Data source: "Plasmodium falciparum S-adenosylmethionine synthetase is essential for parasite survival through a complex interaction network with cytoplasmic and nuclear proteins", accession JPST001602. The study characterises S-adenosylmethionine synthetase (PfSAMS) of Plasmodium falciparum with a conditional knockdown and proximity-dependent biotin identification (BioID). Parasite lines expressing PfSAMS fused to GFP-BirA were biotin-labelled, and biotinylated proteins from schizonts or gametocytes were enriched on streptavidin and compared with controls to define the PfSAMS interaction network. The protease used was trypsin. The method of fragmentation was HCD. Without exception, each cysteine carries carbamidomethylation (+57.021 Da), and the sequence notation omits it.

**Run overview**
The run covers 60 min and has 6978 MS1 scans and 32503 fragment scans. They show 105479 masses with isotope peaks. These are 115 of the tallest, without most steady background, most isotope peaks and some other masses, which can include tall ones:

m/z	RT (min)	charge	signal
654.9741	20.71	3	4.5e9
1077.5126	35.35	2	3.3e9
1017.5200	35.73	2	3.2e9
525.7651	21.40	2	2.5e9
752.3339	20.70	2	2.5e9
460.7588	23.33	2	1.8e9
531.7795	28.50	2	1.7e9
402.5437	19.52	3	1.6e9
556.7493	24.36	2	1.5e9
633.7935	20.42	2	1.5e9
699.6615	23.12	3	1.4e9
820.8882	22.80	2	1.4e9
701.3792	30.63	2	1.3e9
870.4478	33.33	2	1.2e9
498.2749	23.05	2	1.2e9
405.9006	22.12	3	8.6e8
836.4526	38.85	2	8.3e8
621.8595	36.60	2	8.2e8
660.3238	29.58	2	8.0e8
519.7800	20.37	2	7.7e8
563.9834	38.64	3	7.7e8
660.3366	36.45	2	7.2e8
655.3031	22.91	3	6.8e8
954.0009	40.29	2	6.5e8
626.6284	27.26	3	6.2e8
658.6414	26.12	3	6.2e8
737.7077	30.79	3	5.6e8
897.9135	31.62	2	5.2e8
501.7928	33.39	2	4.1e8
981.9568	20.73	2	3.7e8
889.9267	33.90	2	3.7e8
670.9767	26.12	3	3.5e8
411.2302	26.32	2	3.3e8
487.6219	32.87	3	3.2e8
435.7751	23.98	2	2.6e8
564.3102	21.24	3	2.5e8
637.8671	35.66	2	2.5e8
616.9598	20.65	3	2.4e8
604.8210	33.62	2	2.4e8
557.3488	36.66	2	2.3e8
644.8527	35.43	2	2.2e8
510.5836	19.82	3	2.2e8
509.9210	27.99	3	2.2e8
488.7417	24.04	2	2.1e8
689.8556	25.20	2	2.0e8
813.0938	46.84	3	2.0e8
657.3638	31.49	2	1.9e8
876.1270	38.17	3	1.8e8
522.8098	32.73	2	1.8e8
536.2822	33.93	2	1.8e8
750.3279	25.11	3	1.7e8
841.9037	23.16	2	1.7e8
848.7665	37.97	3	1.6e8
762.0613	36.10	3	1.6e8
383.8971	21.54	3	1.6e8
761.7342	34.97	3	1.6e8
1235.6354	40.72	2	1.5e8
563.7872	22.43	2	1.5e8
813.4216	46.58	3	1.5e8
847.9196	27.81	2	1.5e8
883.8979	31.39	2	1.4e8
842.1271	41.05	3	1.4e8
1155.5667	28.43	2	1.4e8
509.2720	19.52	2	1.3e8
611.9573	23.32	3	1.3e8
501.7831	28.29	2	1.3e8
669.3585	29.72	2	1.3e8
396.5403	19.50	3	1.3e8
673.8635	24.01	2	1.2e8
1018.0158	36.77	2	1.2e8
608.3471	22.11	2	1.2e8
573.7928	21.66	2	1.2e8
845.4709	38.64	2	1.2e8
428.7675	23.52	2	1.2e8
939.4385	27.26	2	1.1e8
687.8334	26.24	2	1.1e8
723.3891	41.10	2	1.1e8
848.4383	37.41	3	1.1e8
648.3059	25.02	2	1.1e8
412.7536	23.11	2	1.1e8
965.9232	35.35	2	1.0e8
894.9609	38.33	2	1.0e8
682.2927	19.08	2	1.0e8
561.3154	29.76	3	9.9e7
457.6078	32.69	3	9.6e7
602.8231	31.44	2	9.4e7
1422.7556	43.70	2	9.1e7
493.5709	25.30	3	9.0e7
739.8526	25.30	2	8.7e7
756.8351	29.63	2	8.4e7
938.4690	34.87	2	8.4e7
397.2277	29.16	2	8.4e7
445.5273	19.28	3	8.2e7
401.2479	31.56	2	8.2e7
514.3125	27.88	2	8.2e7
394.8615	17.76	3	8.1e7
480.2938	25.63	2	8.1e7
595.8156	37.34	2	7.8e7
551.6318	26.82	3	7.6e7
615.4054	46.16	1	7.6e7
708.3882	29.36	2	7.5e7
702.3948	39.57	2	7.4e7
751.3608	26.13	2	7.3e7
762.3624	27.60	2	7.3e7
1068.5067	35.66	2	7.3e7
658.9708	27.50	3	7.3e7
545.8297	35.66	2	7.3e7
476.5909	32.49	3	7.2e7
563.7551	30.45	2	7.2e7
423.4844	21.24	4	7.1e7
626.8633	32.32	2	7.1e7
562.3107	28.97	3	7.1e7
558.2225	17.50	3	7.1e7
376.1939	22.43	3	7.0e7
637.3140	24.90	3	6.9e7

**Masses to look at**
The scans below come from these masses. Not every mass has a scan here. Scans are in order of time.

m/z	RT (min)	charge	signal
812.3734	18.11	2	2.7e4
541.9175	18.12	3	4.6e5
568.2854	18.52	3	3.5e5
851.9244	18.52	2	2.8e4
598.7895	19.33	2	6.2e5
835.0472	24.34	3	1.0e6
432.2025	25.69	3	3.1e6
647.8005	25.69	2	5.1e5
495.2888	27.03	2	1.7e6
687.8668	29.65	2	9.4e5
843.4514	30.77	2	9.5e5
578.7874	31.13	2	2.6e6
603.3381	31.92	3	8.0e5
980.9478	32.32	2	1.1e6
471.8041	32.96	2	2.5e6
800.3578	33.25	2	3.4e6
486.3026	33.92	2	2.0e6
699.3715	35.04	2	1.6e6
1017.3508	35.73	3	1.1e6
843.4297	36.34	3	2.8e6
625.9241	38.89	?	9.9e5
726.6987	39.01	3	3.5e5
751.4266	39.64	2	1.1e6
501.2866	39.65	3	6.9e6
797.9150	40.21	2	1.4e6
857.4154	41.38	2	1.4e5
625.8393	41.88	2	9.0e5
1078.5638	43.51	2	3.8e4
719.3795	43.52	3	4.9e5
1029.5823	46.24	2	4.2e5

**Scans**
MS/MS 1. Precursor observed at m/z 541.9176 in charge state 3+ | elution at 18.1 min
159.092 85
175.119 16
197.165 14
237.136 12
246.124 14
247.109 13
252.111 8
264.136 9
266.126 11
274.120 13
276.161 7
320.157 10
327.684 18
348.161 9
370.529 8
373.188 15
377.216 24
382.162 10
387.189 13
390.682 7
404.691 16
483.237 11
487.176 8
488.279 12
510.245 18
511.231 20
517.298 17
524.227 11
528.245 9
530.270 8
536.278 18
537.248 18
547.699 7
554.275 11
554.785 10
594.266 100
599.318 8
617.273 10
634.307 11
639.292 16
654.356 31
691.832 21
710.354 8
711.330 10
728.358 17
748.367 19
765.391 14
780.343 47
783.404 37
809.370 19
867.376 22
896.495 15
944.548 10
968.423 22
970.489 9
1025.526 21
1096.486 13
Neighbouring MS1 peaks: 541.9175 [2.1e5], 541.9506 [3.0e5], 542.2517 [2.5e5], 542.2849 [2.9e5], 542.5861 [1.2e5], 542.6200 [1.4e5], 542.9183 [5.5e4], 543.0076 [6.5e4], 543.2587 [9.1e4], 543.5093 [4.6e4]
Candidate sequences:
#1 QYVHQTSWGCTTR: confident, 99%
Identified fragments:
m/z 159.092: Imm-W
m/z 175.119: y1
m/z 237.136: internal VH
m/z 264.136: a2
m/z 266.126: internal HQ
m/z 274.120: b2-H2O
m/z 373.188: b3-H2O
m/z 377.216: y3
m/z 382.162: y6-NH3++
m/z 390.682: y6++
m/z 510.245: b4-H2O
m/z 511.231: b4-NH3
m/z 537.248: y4
m/z 594.266: y5
m/z 617.273: y10++
m/z 639.292: b5-NH3
m/z 780.343: y6
m/z 867.376: y7
m/z 968.423: y8
m/z 1096.486: y9
Likely also present: KLDNQEIEHIQEK, 3+, precursor 541.95. Ions: y4 517.298, b5 599.318, y5 654.356, b6 728.358, y6 783.404, b8 970.489, y8 1025.526

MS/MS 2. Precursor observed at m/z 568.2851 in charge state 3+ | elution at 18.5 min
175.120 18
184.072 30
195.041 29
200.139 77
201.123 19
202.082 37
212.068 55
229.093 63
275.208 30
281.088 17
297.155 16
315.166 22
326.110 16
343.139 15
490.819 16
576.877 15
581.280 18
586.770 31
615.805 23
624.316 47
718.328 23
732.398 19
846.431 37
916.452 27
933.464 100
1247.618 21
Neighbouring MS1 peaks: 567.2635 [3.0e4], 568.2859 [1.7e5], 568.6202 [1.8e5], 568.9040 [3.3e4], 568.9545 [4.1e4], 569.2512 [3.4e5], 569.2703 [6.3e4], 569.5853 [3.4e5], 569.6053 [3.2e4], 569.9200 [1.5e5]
Candidate sequences:
#1 NNNISNISNNDLDKK: confident, 99%
Identified fragments:
m/z 184.072: internal SN-H2O
m/z 201.123: internal IS
m/z 202.082: internal SN
m/z 212.068: b2-NH3
m/z 229.093: b2
m/z 275.208: y2
m/z 297.155: internal NIS-H2O
m/z 315.166: internal NIS
m/z 326.110: b3-NH3
m/z 343.139: b3
m/z 615.805: y11-NH3++
m/z 624.316: y11++
m/z 846.431: y7
m/z 933.464: y8
m/z 1247.618: y11

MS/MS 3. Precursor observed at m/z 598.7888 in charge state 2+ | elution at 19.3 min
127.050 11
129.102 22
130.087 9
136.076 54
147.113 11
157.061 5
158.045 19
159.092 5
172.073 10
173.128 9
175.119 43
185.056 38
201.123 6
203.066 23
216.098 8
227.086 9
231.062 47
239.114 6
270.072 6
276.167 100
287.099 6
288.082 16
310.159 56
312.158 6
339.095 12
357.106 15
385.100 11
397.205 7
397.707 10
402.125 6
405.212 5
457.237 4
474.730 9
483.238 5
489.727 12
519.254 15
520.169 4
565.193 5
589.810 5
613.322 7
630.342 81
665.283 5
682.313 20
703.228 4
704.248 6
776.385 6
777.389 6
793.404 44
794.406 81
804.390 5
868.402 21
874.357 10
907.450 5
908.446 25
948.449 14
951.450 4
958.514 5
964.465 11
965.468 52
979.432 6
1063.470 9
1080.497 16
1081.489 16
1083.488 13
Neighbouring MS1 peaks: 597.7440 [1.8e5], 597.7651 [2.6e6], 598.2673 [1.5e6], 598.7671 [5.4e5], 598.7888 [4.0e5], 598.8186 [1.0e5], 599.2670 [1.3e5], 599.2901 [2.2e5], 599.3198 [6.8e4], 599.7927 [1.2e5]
Candidate sequences:
#1 ISQWYNNSGK: confident, 99%
Identified fragments:
m/z 129.102: y1-H2O
m/z 130.087: y1-NH3
m/z 136.076: Imm-Y
m/z 147.113: y1
m/z 159.092: Imm-W
m/z 173.128: a2
m/z 201.123: b2
m/z 312.158: b3-NH3
m/z 405.212: y4
m/z 489.727: y8-H2O++
m/z 519.254: y5
m/z 665.283: y6-NH3
m/z 682.313: y6
m/z 868.402: y7
m/z 979.432: y8-NH3
m/z 1083.488: y9

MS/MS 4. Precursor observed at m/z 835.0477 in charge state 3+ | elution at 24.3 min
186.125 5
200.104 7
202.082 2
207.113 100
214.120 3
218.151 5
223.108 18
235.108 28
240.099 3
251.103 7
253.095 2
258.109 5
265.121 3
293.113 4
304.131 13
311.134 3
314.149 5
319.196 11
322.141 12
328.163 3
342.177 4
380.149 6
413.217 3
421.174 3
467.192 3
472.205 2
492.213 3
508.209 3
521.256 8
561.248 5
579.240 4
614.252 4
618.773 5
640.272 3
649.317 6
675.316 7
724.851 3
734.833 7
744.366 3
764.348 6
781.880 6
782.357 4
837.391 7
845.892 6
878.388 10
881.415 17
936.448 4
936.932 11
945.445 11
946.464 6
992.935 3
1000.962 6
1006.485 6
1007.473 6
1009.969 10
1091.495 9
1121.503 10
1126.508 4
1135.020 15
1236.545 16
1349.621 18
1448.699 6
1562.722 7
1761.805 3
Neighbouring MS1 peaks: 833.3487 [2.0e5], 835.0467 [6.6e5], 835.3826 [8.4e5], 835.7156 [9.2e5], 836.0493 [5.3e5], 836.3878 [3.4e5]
Candidate sequences:
#1 SFSYEQAQNVIDDKNDQSDTAK: confident, 99%
Identified fragments:
m/z 186.125: internal NV-CO
m/z 200.104: internal QA
m/z 207.113: a2
m/z 214.120: internal NV
m/z 218.151: y2
m/z 223.108: internal SY-CO
m/z 235.108: b2
m/z 240.099: internal EQ-H2O
m/z 251.103: internal SY
m/z 258.109: internal EQ
m/z 265.121: internal YE-CO
m/z 293.113: internal YE
m/z 304.131: b3-H2O
m/z 314.149: internal AQN
m/z 319.196: y3
m/z 322.141: b3
m/z 328.163: internal QAQ
m/z 342.177: internal QNV
m/z 380.149: internal SYE
m/z 413.217: internal AQNV
m/z 421.174: internal YEQ
m/z 467.192: b4-H2O
m/z 492.213: internal YEQA
m/z 508.209: internal SYEQ
m/z 521.256: y5
m/z 561.248: y10++
m/z 614.252: b5
m/z 618.773: y11++
m/z 649.317: y6
m/z 675.316: y12++
m/z 724.851: y13++
m/z 764.348: y7
m/z 781.880: y14++
m/z 837.391: y15-NH3++
m/z 845.892: y15++
m/z 878.388: y8
m/z 881.415: y16++
m/z 936.448: y17-H2O++
m/z 936.932: y17-NH3++
m/z 945.445: y17++
m/z 1000.962: y18-H2O++
m/z 1006.485: y9
m/z 1009.969: y18++
m/z 1091.495: y19++
m/z 1121.503: y10
m/z 1126.508: y20-NH3++
m/z 1135.020: y20++
m/z 1236.545: y11
m/z 1349.621: y12
m/z 1448.699: y13
m/z 1562.722: y14
m/z 1761.805: y16

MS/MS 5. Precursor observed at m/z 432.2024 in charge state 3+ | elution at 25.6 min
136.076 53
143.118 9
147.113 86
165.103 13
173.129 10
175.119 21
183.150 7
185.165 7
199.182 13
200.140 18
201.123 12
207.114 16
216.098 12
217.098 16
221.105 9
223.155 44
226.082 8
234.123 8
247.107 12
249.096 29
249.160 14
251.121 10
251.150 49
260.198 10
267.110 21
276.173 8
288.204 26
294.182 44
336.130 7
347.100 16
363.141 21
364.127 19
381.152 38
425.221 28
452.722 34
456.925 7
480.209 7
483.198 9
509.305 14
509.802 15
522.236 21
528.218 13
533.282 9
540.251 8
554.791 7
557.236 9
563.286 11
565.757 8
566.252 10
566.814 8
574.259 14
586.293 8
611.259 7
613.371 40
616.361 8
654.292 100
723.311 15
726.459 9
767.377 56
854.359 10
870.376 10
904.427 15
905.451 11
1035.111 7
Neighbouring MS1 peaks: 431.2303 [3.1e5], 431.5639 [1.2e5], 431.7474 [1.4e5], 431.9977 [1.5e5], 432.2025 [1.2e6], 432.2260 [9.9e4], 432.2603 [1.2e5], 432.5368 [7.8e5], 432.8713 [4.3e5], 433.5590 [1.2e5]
Candidate sequences:
#1 FNEHIGGDMFK: confident, 99%
Identified fragments:
m/z 147.113: y1
m/z 234.123: a2
m/z 276.173: y2-H2O
m/z 294.182: y2
m/z 363.141: internal NEH-H2O
m/z 381.152: internal NEH
m/z 425.221: y3
m/z 452.722: y8++
m/z 522.236: y4-H2O
m/z 528.218: b4
m/z 540.251: y4
m/z 565.757: y10-NH3++
m/z 574.259: y10++
m/z 654.292: y6
m/z 767.377: y7
m/z 870.376: b8
m/z 904.427: y8

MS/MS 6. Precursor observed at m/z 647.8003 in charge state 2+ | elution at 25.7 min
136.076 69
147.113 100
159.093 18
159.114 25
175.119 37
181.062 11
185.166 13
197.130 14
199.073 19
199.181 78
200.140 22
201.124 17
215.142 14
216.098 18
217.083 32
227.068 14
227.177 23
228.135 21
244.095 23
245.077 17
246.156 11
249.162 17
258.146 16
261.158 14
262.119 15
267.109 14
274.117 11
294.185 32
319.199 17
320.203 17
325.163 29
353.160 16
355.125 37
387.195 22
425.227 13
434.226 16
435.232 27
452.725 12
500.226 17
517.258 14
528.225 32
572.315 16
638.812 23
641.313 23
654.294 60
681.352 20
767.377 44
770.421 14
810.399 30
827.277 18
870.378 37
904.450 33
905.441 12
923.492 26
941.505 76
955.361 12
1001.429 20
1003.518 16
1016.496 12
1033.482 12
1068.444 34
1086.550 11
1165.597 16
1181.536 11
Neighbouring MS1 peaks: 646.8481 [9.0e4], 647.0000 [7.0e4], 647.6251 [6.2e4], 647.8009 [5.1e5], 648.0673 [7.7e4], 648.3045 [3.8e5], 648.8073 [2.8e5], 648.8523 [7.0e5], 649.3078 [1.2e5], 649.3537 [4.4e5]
The same neutral mass as scan 5, in a different charge state and at about the same time. Recurring here: scan 5's b4, b8, y1, y2, y3, y6, y7 and y8++.
Candidate sequences:
#1 FNEHIGGDMFK: confident, 99%
Identified fragments:
m/z 147.113: y1
m/z 228.135: internal IGG
m/z 262.119: b2
m/z 294.185: y2
m/z 425.227: y3
m/z 452.725: y8++
m/z 500.226: a4
m/z 528.225: b4
m/z 641.313: b5
m/z 654.294: y6
m/z 767.377: y7
m/z 870.378: b8
m/z 904.450: y8
m/z 1001.429: b9
m/z 1033.482: y9

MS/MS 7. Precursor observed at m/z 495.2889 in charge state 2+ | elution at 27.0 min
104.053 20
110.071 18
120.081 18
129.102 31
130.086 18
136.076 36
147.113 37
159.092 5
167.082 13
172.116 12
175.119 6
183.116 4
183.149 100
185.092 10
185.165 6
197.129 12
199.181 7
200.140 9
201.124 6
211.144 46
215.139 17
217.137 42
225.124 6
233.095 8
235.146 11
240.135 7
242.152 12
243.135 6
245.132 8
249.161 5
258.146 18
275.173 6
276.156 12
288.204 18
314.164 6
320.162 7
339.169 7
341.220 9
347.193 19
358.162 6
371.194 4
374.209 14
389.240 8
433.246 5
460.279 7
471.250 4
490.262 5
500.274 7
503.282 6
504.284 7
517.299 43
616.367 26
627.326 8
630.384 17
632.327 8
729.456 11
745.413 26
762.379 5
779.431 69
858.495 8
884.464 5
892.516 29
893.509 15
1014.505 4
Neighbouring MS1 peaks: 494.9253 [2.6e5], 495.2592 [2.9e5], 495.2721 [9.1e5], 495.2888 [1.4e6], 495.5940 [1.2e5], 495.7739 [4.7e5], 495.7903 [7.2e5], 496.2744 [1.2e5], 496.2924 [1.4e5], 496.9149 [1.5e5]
Candidate sequences:
#1 PLYVGLAEK: confident, 99%
Identified fragments:
m/z 129.102: y1-H2O
m/z 130.086: y1-NH3
m/z 136.076: Imm-Y
m/z 147.113: y1
m/z 183.149: a2
m/z 211.144: b2
m/z 242.152: internal GLA
m/z 258.146: y2-H2O
m/z 276.156: y2
m/z 320.162: internal YVG
m/z 341.220: internal VGLA
m/z 347.193: y3
m/z 371.194: internal GLAE
m/z 374.209: b3
m/z 433.246: internal LYVG
m/z 460.279: y4
m/z 500.274: y5-NH3
m/z 517.299: y5
m/z 616.367: y6
m/z 779.431: y7
m/z 892.516: y8

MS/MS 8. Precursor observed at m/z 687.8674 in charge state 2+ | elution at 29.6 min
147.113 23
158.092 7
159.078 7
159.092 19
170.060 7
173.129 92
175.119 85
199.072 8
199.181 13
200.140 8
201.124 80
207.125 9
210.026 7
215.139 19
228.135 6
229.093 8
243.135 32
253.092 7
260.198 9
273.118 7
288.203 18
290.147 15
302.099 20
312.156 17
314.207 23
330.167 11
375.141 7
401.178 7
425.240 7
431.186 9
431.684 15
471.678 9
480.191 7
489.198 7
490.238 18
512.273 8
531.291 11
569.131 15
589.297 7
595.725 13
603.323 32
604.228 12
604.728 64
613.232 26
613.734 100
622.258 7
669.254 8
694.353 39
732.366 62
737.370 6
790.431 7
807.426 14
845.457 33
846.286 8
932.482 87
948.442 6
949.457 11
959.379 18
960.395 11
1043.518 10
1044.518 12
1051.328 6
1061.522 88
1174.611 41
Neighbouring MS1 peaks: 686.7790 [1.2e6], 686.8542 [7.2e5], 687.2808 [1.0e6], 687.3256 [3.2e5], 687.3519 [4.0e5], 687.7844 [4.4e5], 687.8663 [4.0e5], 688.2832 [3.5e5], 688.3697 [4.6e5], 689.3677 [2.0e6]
Candidate sequences:
#1 SIIESIELNNSR: confident, 99%
Identified fragments:
m/z 158.092: y1-NH3
m/z 173.129: a2
m/z 175.119: y1
m/z 200.140: internal LN-CO
m/z 201.124: b2
m/z 215.139: internal IE-CO
m/z 228.135: internal LN
m/z 229.093: internal NN
m/z 243.135: internal IE
m/z 312.156: internal IES-H2O
m/z 314.207: b3
m/z 330.167: internal IES
m/z 425.240: b4-H2O
m/z 490.238: y4
m/z 512.273: b5-H2O
m/z 603.323: y5
m/z 732.366: y6
m/z 845.457: y7
m/z 932.482: y8
m/z 1043.518: y9-H2O
m/z 1044.518: y9-H2O isotope
m/z 1061.522: y9
m/z 1174.611: y10

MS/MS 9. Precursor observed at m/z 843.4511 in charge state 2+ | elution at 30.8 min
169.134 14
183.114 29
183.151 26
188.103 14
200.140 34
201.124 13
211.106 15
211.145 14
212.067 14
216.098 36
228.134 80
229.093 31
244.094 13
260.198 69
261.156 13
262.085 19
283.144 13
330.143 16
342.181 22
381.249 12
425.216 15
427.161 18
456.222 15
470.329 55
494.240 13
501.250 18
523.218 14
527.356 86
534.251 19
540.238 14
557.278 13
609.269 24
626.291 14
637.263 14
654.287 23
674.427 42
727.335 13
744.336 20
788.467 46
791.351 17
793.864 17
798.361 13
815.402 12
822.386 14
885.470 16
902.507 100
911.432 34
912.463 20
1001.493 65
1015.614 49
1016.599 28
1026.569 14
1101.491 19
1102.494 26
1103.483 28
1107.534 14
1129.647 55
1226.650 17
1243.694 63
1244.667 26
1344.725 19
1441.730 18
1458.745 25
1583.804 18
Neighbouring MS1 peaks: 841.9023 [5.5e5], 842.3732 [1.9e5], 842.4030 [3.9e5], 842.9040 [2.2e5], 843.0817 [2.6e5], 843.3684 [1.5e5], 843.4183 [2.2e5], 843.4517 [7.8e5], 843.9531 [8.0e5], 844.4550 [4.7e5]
Candidate sequences:
#1 INNTNNLNNFGPIIK: confident, 99%
Identified fragments:
m/z 183.151: internal PI-CO
m/z 188.103: internal NT-CO
m/z 200.140: a2
m/z 211.106: b2-NH3
m/z 211.145: internal PI
m/z 216.098: internal NT
m/z 228.134: b2
m/z 229.093: internal NN
m/z 260.198: y2
m/z 330.143: internal NNT
m/z 342.181: b3
m/z 381.249: internal GPII
m/z 425.216: b4-H2O
m/z 456.222: internal NNLN
m/z 470.329: y4
m/z 527.356: y5
m/z 540.238: b5-NH3
m/z 557.278: b5
m/z 654.287: b6-NH3
m/z 674.427: y6
m/z 788.467: y7
m/z 885.470: y8-NH3
m/z 902.507: y8
m/z 1129.647: y10
m/z 1226.650: y11-NH3
m/z 1243.694: y11
m/z 1344.725: y12
m/z 1441.730: y13-NH3
m/z 1458.745: y13

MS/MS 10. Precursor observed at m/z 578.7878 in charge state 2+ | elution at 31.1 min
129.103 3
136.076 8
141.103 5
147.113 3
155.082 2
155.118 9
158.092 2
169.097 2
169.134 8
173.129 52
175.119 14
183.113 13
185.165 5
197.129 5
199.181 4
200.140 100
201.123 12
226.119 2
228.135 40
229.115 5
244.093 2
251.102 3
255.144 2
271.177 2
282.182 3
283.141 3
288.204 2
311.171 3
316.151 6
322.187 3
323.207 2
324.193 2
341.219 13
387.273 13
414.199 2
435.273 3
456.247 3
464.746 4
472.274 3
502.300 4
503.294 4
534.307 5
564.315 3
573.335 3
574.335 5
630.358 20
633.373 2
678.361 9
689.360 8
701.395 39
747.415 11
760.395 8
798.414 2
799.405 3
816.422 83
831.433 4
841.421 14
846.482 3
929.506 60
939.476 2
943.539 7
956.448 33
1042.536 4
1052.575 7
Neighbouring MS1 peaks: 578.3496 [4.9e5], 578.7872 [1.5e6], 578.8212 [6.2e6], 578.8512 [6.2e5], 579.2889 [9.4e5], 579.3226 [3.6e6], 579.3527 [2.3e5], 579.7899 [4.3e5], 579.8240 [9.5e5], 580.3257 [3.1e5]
Candidate sequences:
#1 NDILYDTFR: possible, 40%
Identified fragments:
m/z 136.076: Imm-Y
m/z 158.092: y1-NH3
m/z 175.119: y1
m/z 322.187: y2
m/z 456.247: b4
m/z 1042.536: y8
Likely also present: LVPVNVYVPR, 2+, precursor 578.35. Ions: y4 534.307, y5 633.373, y6 747.415, y7 846.482, y8 943.539

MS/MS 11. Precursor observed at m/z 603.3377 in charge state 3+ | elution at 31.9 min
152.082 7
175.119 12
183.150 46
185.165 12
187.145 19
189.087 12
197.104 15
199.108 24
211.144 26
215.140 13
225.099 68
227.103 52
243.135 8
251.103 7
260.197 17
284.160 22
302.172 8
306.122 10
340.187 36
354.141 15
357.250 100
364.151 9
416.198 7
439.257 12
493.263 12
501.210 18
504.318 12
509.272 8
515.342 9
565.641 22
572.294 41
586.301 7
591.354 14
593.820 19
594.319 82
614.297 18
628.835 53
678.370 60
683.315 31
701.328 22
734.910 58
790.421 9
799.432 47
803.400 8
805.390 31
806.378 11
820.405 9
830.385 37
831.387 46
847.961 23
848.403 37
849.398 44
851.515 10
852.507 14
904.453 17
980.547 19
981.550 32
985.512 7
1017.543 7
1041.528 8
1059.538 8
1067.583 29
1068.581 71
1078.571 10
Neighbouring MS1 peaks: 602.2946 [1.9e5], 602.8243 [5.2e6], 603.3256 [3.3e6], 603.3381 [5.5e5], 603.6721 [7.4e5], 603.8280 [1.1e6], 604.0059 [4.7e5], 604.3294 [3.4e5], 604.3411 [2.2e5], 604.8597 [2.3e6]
Candidate sequences:
#1 IPEIVIGTPEEDALRR: confident, 99%
Identified fragments:
m/z 175.119: y1
m/z 183.150: a2
m/z 211.144: b2
m/z 340.187: b3
m/z 439.257: internal PEIV
m/z 493.263: y8++
m/z 515.342: y4
m/z 565.641: y15+++
m/z 572.294: y10++
m/z 628.835: y11++
m/z 678.370: y12++
m/z 734.910: y13++
m/z 790.421: y14-H2O++
m/z 799.432: y14++
m/z 847.961: y15++
m/z 985.512: y8
Likely also present: HSEFISFPIK, 2+, precursor 602.82. Ions: b2 225.099, y2 260.197, b3 354.141, y3 357.250, b4 501.210, y4 504.318, y5 591.354, b5 614.297, b6 701.328, y8 980.547, y9 1067.583

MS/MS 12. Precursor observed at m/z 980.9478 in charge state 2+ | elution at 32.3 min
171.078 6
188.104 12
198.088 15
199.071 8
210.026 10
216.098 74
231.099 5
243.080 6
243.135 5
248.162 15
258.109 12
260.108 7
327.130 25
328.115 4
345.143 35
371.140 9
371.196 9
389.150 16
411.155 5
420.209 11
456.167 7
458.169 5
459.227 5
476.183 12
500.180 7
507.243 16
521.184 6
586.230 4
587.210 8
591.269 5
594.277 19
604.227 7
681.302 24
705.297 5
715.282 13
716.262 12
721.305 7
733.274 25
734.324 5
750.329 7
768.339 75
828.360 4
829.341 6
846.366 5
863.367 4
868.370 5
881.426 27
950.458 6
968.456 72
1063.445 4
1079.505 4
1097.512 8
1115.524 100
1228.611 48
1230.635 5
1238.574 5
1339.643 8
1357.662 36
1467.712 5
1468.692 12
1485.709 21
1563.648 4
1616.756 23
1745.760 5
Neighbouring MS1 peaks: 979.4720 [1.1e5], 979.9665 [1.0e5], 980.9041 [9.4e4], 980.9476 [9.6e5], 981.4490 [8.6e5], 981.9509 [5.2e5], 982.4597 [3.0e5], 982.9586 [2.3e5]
Candidate sequences:
#1 NTEMQEIFSISSSSGDTK: confident, 99%
Identified fragments:
m/z 188.104: a2
m/z 198.088: b2-H2O
m/z 199.071: b2-NH3
m/z 216.098: b2
m/z 231.099: internal TE
m/z 243.135: internal EI
m/z 248.162: y2
m/z 258.109: internal QE
m/z 260.108: internal MQ
m/z 327.130: b3-H2O
m/z 328.115: b3-NH3
m/z 345.143: b3
m/z 371.140: internal EMQ-H2O
m/z 371.196: internal QEI
m/z 389.150: internal EMQ
m/z 420.209: y4
m/z 458.169: b4-H2O
m/z 476.183: b4
m/z 507.243: y5
m/z 586.230: b5-H2O
m/z 587.210: b5-NH3
m/z 594.277: y6
m/z 681.302: y7
m/z 715.282: b6-H2O
m/z 716.262: b6-NH3
m/z 750.329: y8-H2O
m/z 768.339: y8
m/z 828.360: b7-H2O
m/z 829.341: b7-NH3
m/z 846.366: b7
m/z 881.426: y9
m/z 968.456: y10
m/z 1063.445: b9-NH3
m/z 1097.512: y11-H2O
m/z 1115.524: y11
m/z 1228.611: y12
m/z 1339.643: y13-H2O
m/z 1357.662: y13
m/z 1467.712: y14-H2O
m/z 1468.692: y14-NH3
m/z 1485.709: y14
m/z 1616.756: y15

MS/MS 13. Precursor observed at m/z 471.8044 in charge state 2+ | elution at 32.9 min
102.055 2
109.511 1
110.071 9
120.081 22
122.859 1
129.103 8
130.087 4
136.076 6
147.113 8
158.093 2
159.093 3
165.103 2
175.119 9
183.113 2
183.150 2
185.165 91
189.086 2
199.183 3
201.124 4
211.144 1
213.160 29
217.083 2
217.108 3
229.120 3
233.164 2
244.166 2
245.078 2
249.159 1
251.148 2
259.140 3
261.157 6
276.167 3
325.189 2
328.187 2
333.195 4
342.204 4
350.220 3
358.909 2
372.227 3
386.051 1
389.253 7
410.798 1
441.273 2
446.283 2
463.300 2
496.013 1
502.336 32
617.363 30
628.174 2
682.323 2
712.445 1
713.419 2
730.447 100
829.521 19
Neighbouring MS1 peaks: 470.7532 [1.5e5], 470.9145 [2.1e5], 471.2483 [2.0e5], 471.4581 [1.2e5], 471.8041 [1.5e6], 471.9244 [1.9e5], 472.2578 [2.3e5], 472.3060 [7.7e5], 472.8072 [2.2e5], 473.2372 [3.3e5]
Candidate sequences:
#1 IVLDIITR: confident, 99%
Identified fragments:
m/z 158.093: y1-NH3
m/z 175.119: y1
m/z 185.165: a2
m/z 201.124: internal LD-CO
m/z 213.160: b2
m/z 229.120: internal LD
m/z 259.140: y2-NH3
m/z 276.167: y2
m/z 328.187: internal VLD
m/z 342.204: internal LDI
m/z 372.227: y3-NH3
m/z 389.253: y3
m/z 441.273: b4
m/z 502.336: y4
m/z 617.363: y5
m/z 712.445: y6-H2O
m/z 713.419: y6-NH3
m/z 730.447: y6
m/z 829.521: y7

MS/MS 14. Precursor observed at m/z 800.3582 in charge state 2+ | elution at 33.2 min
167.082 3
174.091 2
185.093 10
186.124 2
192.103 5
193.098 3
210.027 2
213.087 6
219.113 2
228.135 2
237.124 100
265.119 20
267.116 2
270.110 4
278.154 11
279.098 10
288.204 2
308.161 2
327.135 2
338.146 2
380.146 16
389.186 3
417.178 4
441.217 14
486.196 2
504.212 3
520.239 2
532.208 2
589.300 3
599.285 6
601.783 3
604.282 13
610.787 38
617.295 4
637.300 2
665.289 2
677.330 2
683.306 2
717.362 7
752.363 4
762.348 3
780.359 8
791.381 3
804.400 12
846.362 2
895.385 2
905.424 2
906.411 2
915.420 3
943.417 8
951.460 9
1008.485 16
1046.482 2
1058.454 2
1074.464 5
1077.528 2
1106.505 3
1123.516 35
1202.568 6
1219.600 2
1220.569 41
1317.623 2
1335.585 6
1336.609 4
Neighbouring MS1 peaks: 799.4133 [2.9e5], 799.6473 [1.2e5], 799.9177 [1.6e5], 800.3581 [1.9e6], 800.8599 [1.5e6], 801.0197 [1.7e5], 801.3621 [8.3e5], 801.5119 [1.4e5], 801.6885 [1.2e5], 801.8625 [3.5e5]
Candidate sequences: no peptide assigned
Several fragments fit a peptide of similar m/z: TYDPNGFSLYYMK, 2+, precursor 799.87. Ions: b2 265.119, y2 278.154, b3 380.146, y3 441.217, y4 604.282, y5 717.362, y6 804.400, y7 951.460, y8 1008.485

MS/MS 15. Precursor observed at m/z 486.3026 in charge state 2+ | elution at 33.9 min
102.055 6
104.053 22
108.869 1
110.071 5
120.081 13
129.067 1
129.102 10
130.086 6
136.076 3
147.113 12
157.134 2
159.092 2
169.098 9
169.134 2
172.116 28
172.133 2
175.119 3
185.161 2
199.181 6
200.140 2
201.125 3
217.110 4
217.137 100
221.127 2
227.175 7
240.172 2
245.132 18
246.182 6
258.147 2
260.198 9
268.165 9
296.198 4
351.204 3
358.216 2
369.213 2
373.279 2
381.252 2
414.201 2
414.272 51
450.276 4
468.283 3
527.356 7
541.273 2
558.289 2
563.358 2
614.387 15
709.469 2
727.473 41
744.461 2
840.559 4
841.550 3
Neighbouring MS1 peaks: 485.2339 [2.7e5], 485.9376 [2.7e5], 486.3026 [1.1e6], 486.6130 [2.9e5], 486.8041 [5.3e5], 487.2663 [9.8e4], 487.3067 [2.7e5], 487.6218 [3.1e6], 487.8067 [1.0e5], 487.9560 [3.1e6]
Candidate sequences:
#1 MILSIPAVK: confident, 99%
Identified fragments:
m/z 104.053: Imm-M
m/z 129.102: y1-H2O
m/z 130.086: y1-NH3
m/z 147.113: y1
m/z 169.098: internal PA
m/z 199.181: internal IL-CO
m/z 201.125: internal LS
m/z 217.137: a2
m/z 227.175: internal IL
m/z 245.132: b2
m/z 246.182: y2
m/z 268.165: internal PAV
m/z 358.216: b3
m/z 369.213: internal SIPA
m/z 381.252: internal IPAV
m/z 414.272: y4
m/z 527.356: y5
m/z 614.387: y6
m/z 709.469: y7-H2O
m/z 727.473: y7
m/z 840.559: y8

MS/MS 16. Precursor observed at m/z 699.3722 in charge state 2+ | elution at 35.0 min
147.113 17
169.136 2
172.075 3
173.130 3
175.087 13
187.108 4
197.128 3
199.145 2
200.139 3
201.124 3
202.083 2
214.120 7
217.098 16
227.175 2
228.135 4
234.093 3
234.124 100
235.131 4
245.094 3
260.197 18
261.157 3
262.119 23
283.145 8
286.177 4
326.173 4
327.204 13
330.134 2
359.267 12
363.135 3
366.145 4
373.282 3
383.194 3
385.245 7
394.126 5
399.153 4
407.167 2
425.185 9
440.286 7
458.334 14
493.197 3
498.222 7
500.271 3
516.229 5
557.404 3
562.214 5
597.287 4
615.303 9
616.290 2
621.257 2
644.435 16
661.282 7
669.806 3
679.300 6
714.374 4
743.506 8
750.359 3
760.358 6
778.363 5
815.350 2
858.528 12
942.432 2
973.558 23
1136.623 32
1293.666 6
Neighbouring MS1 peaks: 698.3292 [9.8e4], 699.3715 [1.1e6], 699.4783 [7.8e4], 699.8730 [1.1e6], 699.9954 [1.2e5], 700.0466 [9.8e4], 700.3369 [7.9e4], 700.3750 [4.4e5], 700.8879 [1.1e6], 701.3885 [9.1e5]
Candidate sequences:
#1 NFYDDVSVVVIK: confident, 99%
Identified fragments:
m/z 147.113: y1
m/z 187.108: internal VS
m/z 199.145: internal VV
m/z 234.124: a2
m/z 245.094: b2-NH3
m/z 260.197: y2
m/z 262.119: b2
m/z 286.177: internal VSV
m/z 359.267: y3
m/z 385.245: internal VSVV
m/z 394.126: internal YDD
m/z 425.185: b3
m/z 458.334: y4
m/z 493.197: internal YDDV
m/z 557.404: y5
m/z 644.435: y6
m/z 743.506: y7
m/z 858.528: y8
m/z 973.558: y9
m/z 1136.623: y10

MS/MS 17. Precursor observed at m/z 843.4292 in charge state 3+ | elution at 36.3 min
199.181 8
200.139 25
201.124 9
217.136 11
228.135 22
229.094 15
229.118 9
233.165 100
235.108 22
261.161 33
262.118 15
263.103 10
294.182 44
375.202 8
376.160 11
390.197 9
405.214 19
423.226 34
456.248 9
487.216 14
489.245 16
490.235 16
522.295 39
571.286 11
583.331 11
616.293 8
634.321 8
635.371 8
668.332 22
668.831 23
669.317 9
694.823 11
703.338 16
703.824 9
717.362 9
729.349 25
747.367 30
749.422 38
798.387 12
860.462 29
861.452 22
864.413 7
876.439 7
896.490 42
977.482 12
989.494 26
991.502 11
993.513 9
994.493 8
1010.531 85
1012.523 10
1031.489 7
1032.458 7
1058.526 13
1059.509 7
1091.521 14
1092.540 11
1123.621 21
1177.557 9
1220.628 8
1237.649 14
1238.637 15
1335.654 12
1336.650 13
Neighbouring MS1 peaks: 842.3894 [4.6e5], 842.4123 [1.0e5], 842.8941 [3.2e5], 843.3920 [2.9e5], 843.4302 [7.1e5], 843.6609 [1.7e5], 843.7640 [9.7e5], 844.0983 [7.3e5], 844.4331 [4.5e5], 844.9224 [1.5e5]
Candidate sequences:
#1 FINDKEIESTNNLNFNIVEFK: confident, 99%
Identified fragments:
m/z 200.139: internal IN-CO
m/z 201.124: internal VE-CO
m/z 228.135: internal IN
m/z 229.094: internal NN
m/z 229.118: internal VE
m/z 233.165: a2
m/z 261.161: b2
m/z 262.118: internal NF
m/z 294.182: y2
m/z 375.202: b3
m/z 376.160: internal NFN
m/z 405.214: y3-H2O
m/z 423.226: y3
m/z 456.248: internal NIVE
m/z 487.216: internal NDKE
m/z 489.245: internal NLNF
m/z 490.235: b4
m/z 522.295: y4
m/z 635.371: y5
m/z 694.823: b12-NH3++
m/z 703.338: b12++
m/z 729.349: b6-H2O
m/z 747.367: b6
m/z 749.422: y6
m/z 860.462: b7
m/z 896.490: y7
m/z 989.494: b8
m/z 993.513: y8-NH3
m/z 1010.531: y8
m/z 1058.526: b9-H2O
m/z 1059.509: b9-NH3
m/z 1123.621: y9
m/z 1177.557: b10
m/z 1220.628: y10-NH3
m/z 1237.649: y10

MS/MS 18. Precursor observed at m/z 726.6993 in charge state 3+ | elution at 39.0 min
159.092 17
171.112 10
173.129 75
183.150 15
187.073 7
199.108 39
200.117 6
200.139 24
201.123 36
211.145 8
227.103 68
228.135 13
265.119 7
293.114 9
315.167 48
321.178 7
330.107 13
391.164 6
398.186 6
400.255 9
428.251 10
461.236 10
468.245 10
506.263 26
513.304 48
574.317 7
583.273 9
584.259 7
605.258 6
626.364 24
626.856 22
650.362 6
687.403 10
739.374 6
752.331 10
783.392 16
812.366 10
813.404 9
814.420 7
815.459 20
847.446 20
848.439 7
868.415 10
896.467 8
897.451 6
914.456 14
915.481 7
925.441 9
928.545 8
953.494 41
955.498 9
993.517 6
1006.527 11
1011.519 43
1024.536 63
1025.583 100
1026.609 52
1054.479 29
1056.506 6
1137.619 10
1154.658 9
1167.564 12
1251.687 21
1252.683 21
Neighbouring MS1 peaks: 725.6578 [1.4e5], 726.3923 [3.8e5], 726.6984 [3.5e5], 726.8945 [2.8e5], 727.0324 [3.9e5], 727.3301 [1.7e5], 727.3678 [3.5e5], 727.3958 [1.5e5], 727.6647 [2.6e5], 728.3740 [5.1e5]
Candidate sequences:
#1 GEPYHLDIELPTYNEFIK: probable, 90%
Identified fragments:
m/z 187.073: b2
m/z 506.263: y8++
m/z 650.362: y5
m/z 812.366: b7
m/z 813.404: y6
m/z 896.467: y7-H2O
m/z 897.451: y7-NH3
m/z 914.456: y7
m/z 925.441: b8
m/z 993.517: y8-H2O
m/z 1011.519: y8
m/z 1054.479: b9
m/z 1167.564: b10

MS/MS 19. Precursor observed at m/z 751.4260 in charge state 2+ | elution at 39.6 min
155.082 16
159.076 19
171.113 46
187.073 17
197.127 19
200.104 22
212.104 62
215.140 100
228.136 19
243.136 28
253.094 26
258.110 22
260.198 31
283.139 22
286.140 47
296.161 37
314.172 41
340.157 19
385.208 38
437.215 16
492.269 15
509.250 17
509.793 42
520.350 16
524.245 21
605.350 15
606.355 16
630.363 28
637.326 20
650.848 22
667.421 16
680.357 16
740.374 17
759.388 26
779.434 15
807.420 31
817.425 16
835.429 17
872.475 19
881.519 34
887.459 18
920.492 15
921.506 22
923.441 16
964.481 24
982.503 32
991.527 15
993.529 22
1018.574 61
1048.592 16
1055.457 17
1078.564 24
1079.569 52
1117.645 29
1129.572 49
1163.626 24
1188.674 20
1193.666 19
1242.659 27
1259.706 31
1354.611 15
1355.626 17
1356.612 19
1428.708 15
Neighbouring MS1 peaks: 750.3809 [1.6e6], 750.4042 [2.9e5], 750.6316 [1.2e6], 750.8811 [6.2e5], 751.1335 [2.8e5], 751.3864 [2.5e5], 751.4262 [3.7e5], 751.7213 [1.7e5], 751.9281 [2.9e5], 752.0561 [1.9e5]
Candidate sequences:
#1 EIAAVHDVFFLIK: confident, 99%
Identified fragments:
m/z 215.140: a2
m/z 243.136: b2
m/z 253.094: internal HD
m/z 260.198: y2
m/z 296.161: b3-H2O
m/z 314.172: b3
m/z 385.208: b4
m/z 509.793: y8++
m/z 520.350: y4
m/z 630.363: y11++
m/z 667.421: y5
m/z 817.425: b8-H2O
m/z 835.429: b8
m/z 881.519: y7
m/z 964.481: b9-H2O
m/z 982.503: b9
m/z 1018.574: y8
m/z 1117.645: y9
m/z 1129.572: b10
m/z 1188.674: y10
m/z 1242.659: b11
m/z 1259.706: y11
Likely also present: VADALTNAVAHVDDMPNALSALSDLHAHK, 4+, precursor 749.88. Ions: b2 171.113, b3 286.140, y4 492.269, y5 605.350, y10 1078.564

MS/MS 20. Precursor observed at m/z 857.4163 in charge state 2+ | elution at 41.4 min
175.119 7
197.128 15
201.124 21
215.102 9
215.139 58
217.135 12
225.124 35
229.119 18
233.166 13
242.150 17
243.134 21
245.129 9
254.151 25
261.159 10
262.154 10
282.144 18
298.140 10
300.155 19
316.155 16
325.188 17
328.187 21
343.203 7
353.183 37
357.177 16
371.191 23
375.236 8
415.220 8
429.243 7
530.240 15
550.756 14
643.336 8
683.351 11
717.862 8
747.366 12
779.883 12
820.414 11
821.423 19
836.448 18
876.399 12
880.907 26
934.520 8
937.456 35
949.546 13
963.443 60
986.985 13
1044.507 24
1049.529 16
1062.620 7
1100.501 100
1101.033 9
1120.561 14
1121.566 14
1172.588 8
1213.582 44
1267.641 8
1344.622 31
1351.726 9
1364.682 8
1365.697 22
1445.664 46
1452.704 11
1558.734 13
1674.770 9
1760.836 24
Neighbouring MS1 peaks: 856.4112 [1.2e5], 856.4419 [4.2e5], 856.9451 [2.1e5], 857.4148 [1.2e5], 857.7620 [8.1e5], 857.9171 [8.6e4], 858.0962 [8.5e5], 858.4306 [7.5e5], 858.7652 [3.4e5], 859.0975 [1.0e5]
Candidate sequences: unidentified
Several fragments fit a peptide of similar m/z: ELGAIDVISDITMIHSENEEISR, 3+, precursor 857.76. Ions: y1 175.119, b2 243.134, b3 300.155, b4 371.191, y3 375.236, y6 747.366, y8 963.443, y9 1100.501, y10 1213.582, y11 1344.622, y12 1445.664

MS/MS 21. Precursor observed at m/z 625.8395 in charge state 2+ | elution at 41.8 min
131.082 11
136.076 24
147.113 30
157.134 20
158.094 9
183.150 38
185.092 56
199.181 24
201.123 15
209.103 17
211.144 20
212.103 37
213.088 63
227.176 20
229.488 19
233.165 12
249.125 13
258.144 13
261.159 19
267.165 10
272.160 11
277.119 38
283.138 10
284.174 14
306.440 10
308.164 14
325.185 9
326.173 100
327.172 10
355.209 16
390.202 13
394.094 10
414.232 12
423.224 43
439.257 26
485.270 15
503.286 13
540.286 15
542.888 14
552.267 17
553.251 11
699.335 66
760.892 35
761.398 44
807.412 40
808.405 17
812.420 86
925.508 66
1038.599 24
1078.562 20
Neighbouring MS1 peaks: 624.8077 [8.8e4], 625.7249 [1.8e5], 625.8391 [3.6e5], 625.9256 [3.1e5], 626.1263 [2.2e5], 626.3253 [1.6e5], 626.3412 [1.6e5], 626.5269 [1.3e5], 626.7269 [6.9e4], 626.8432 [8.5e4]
Candidate sequences:
#1 DPLLIFEFEK: confident, 99%
Identified fragments:
m/z 147.113: y1
m/z 183.150: internal PL-CO
m/z 185.092: a2
m/z 199.181: internal LL-CO
m/z 211.144: internal PL
m/z 213.088: b2
m/z 227.176: internal LL
m/z 233.165: internal IF-CO
m/z 249.125: internal FE-CO
m/z 258.144: y2-H2O
m/z 261.159: internal IF
m/z 277.119: internal FE
m/z 308.164: b3-H2O
m/z 326.173: b3
m/z 390.202: internal IFE
m/z 423.224: y3
m/z 439.257: b4
m/z 503.286: internal LIFE
m/z 552.267: y4
m/z 699.335: y5
m/z 812.420: y6
m/z 925.508: y7
m/z 1038.599: y8
Likely also present: KVADALTNAVAHVDDMPNALSALSDLHAHK, 5+, precursor 625.72. Ions: y2 284.174, y3 355.209, b5 485.270, y7 807.412, y10 1078.562

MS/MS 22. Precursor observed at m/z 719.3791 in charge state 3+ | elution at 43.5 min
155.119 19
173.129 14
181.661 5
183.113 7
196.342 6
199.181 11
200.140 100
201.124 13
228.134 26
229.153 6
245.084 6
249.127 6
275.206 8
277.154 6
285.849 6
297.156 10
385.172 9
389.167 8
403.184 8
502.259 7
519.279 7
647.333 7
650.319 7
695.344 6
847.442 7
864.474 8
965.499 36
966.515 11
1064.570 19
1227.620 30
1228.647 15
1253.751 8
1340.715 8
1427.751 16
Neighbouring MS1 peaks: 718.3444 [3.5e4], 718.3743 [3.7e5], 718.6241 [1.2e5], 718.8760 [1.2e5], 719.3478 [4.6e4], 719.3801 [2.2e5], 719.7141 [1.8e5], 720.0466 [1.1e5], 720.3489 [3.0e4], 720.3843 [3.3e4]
Candidate sequences:
#1 NISISDVSLYVTTIMEDKK: confident, 99%
Identified fragments:
m/z 173.129: internal IS-CO
m/z 183.113: internal IS-H2O
m/z 200.140: a2
m/z 201.124: internal IS
m/z 228.134: b2
m/z 275.206: y2
m/z 277.154: internal LY
m/z 297.156: b3-H2O
m/z 389.167: internal SDVS
m/z 403.184: internal SISD
m/z 502.259: y4-NH3
m/z 519.279: y4
m/z 650.319: y5
m/z 965.499: y8
m/z 1064.570: y9
m/z 1227.620: y10
m/z 1340.715: y11
m/z 1427.751: y12

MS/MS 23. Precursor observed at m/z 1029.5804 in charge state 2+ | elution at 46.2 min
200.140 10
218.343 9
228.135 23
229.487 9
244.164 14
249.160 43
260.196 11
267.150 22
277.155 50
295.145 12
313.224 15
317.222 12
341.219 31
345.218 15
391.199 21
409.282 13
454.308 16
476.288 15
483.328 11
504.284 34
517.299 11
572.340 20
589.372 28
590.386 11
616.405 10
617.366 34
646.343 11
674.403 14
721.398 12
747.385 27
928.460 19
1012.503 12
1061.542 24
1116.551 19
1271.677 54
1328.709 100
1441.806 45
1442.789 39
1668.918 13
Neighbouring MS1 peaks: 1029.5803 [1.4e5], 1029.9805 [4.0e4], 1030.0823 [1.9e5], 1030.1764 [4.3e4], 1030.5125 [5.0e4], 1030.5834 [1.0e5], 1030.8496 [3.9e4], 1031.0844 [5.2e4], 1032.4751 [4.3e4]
Candidate sequences:
#1 LYIGGLLGPLSNITEQELK: confident, 99%
Identified fragments:
m/z 200.140: internal NI-CO
m/z 228.135: internal NI
m/z 249.160: a2
m/z 260.196: y2
m/z 277.155: b2
m/z 341.219: internal IGGL
m/z 391.199: internal YIGG
m/z 476.288: a5
m/z 504.284: b5
m/z 517.299: y4
m/z 589.372: a6
m/z 617.366: b6
m/z 646.343: y5
m/z 721.398: y13++
m/z 747.385: y6
m/z 1061.542: y9
m/z 1271.677: y11
m/z 1328.709: y12
m/z 1441.806: y13
m/z 1668.918: y16

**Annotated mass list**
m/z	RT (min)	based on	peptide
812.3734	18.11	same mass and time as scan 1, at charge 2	QYVHQTSWGCTTR
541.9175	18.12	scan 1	QYVHQTSWGCTTR
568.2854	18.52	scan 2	NNNISNISNNDLDKK
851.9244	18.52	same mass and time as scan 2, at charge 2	NNNISNISNNDLDKK
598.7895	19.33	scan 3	ISQWYNNSGK
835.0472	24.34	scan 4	SFSYEQAQNVIDDKNDQSDTAK
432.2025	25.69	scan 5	FNEHIGGDMFK
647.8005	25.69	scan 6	FNEHIGGDMFK
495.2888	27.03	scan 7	PLYVGLAEK
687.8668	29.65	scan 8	SIIESIELNNSR
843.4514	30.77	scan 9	INNTNNLNNFGPIIK
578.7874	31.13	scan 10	NDILYDTFR (only a guess)
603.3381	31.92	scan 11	IPEIVIGTPEEDALRR
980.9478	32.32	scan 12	NTEMQEIFSISSSSGDTK
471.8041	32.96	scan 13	IVLDIITR
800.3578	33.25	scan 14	unassigned
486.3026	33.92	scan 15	MILSIPAVK
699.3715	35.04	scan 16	NFYDDVSVVVIK
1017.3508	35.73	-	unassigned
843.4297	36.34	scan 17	FINDKEIESTNNLNFNIVEFK
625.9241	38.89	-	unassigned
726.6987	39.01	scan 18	GEPYHLDIELPTYNEFIK
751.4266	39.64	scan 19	EIAAVHDVFFLIK
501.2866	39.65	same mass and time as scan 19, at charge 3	EIAAVHDVFFLIK
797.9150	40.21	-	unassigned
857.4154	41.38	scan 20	unassigned
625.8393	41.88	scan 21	DPLLIFEFEK
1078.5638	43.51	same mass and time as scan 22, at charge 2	NISISDVSLYVTTIMEDKK
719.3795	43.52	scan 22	NISISDVSLYVTTIMEDKK
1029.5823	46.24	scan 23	LYIGGLLGPLSNITEQELK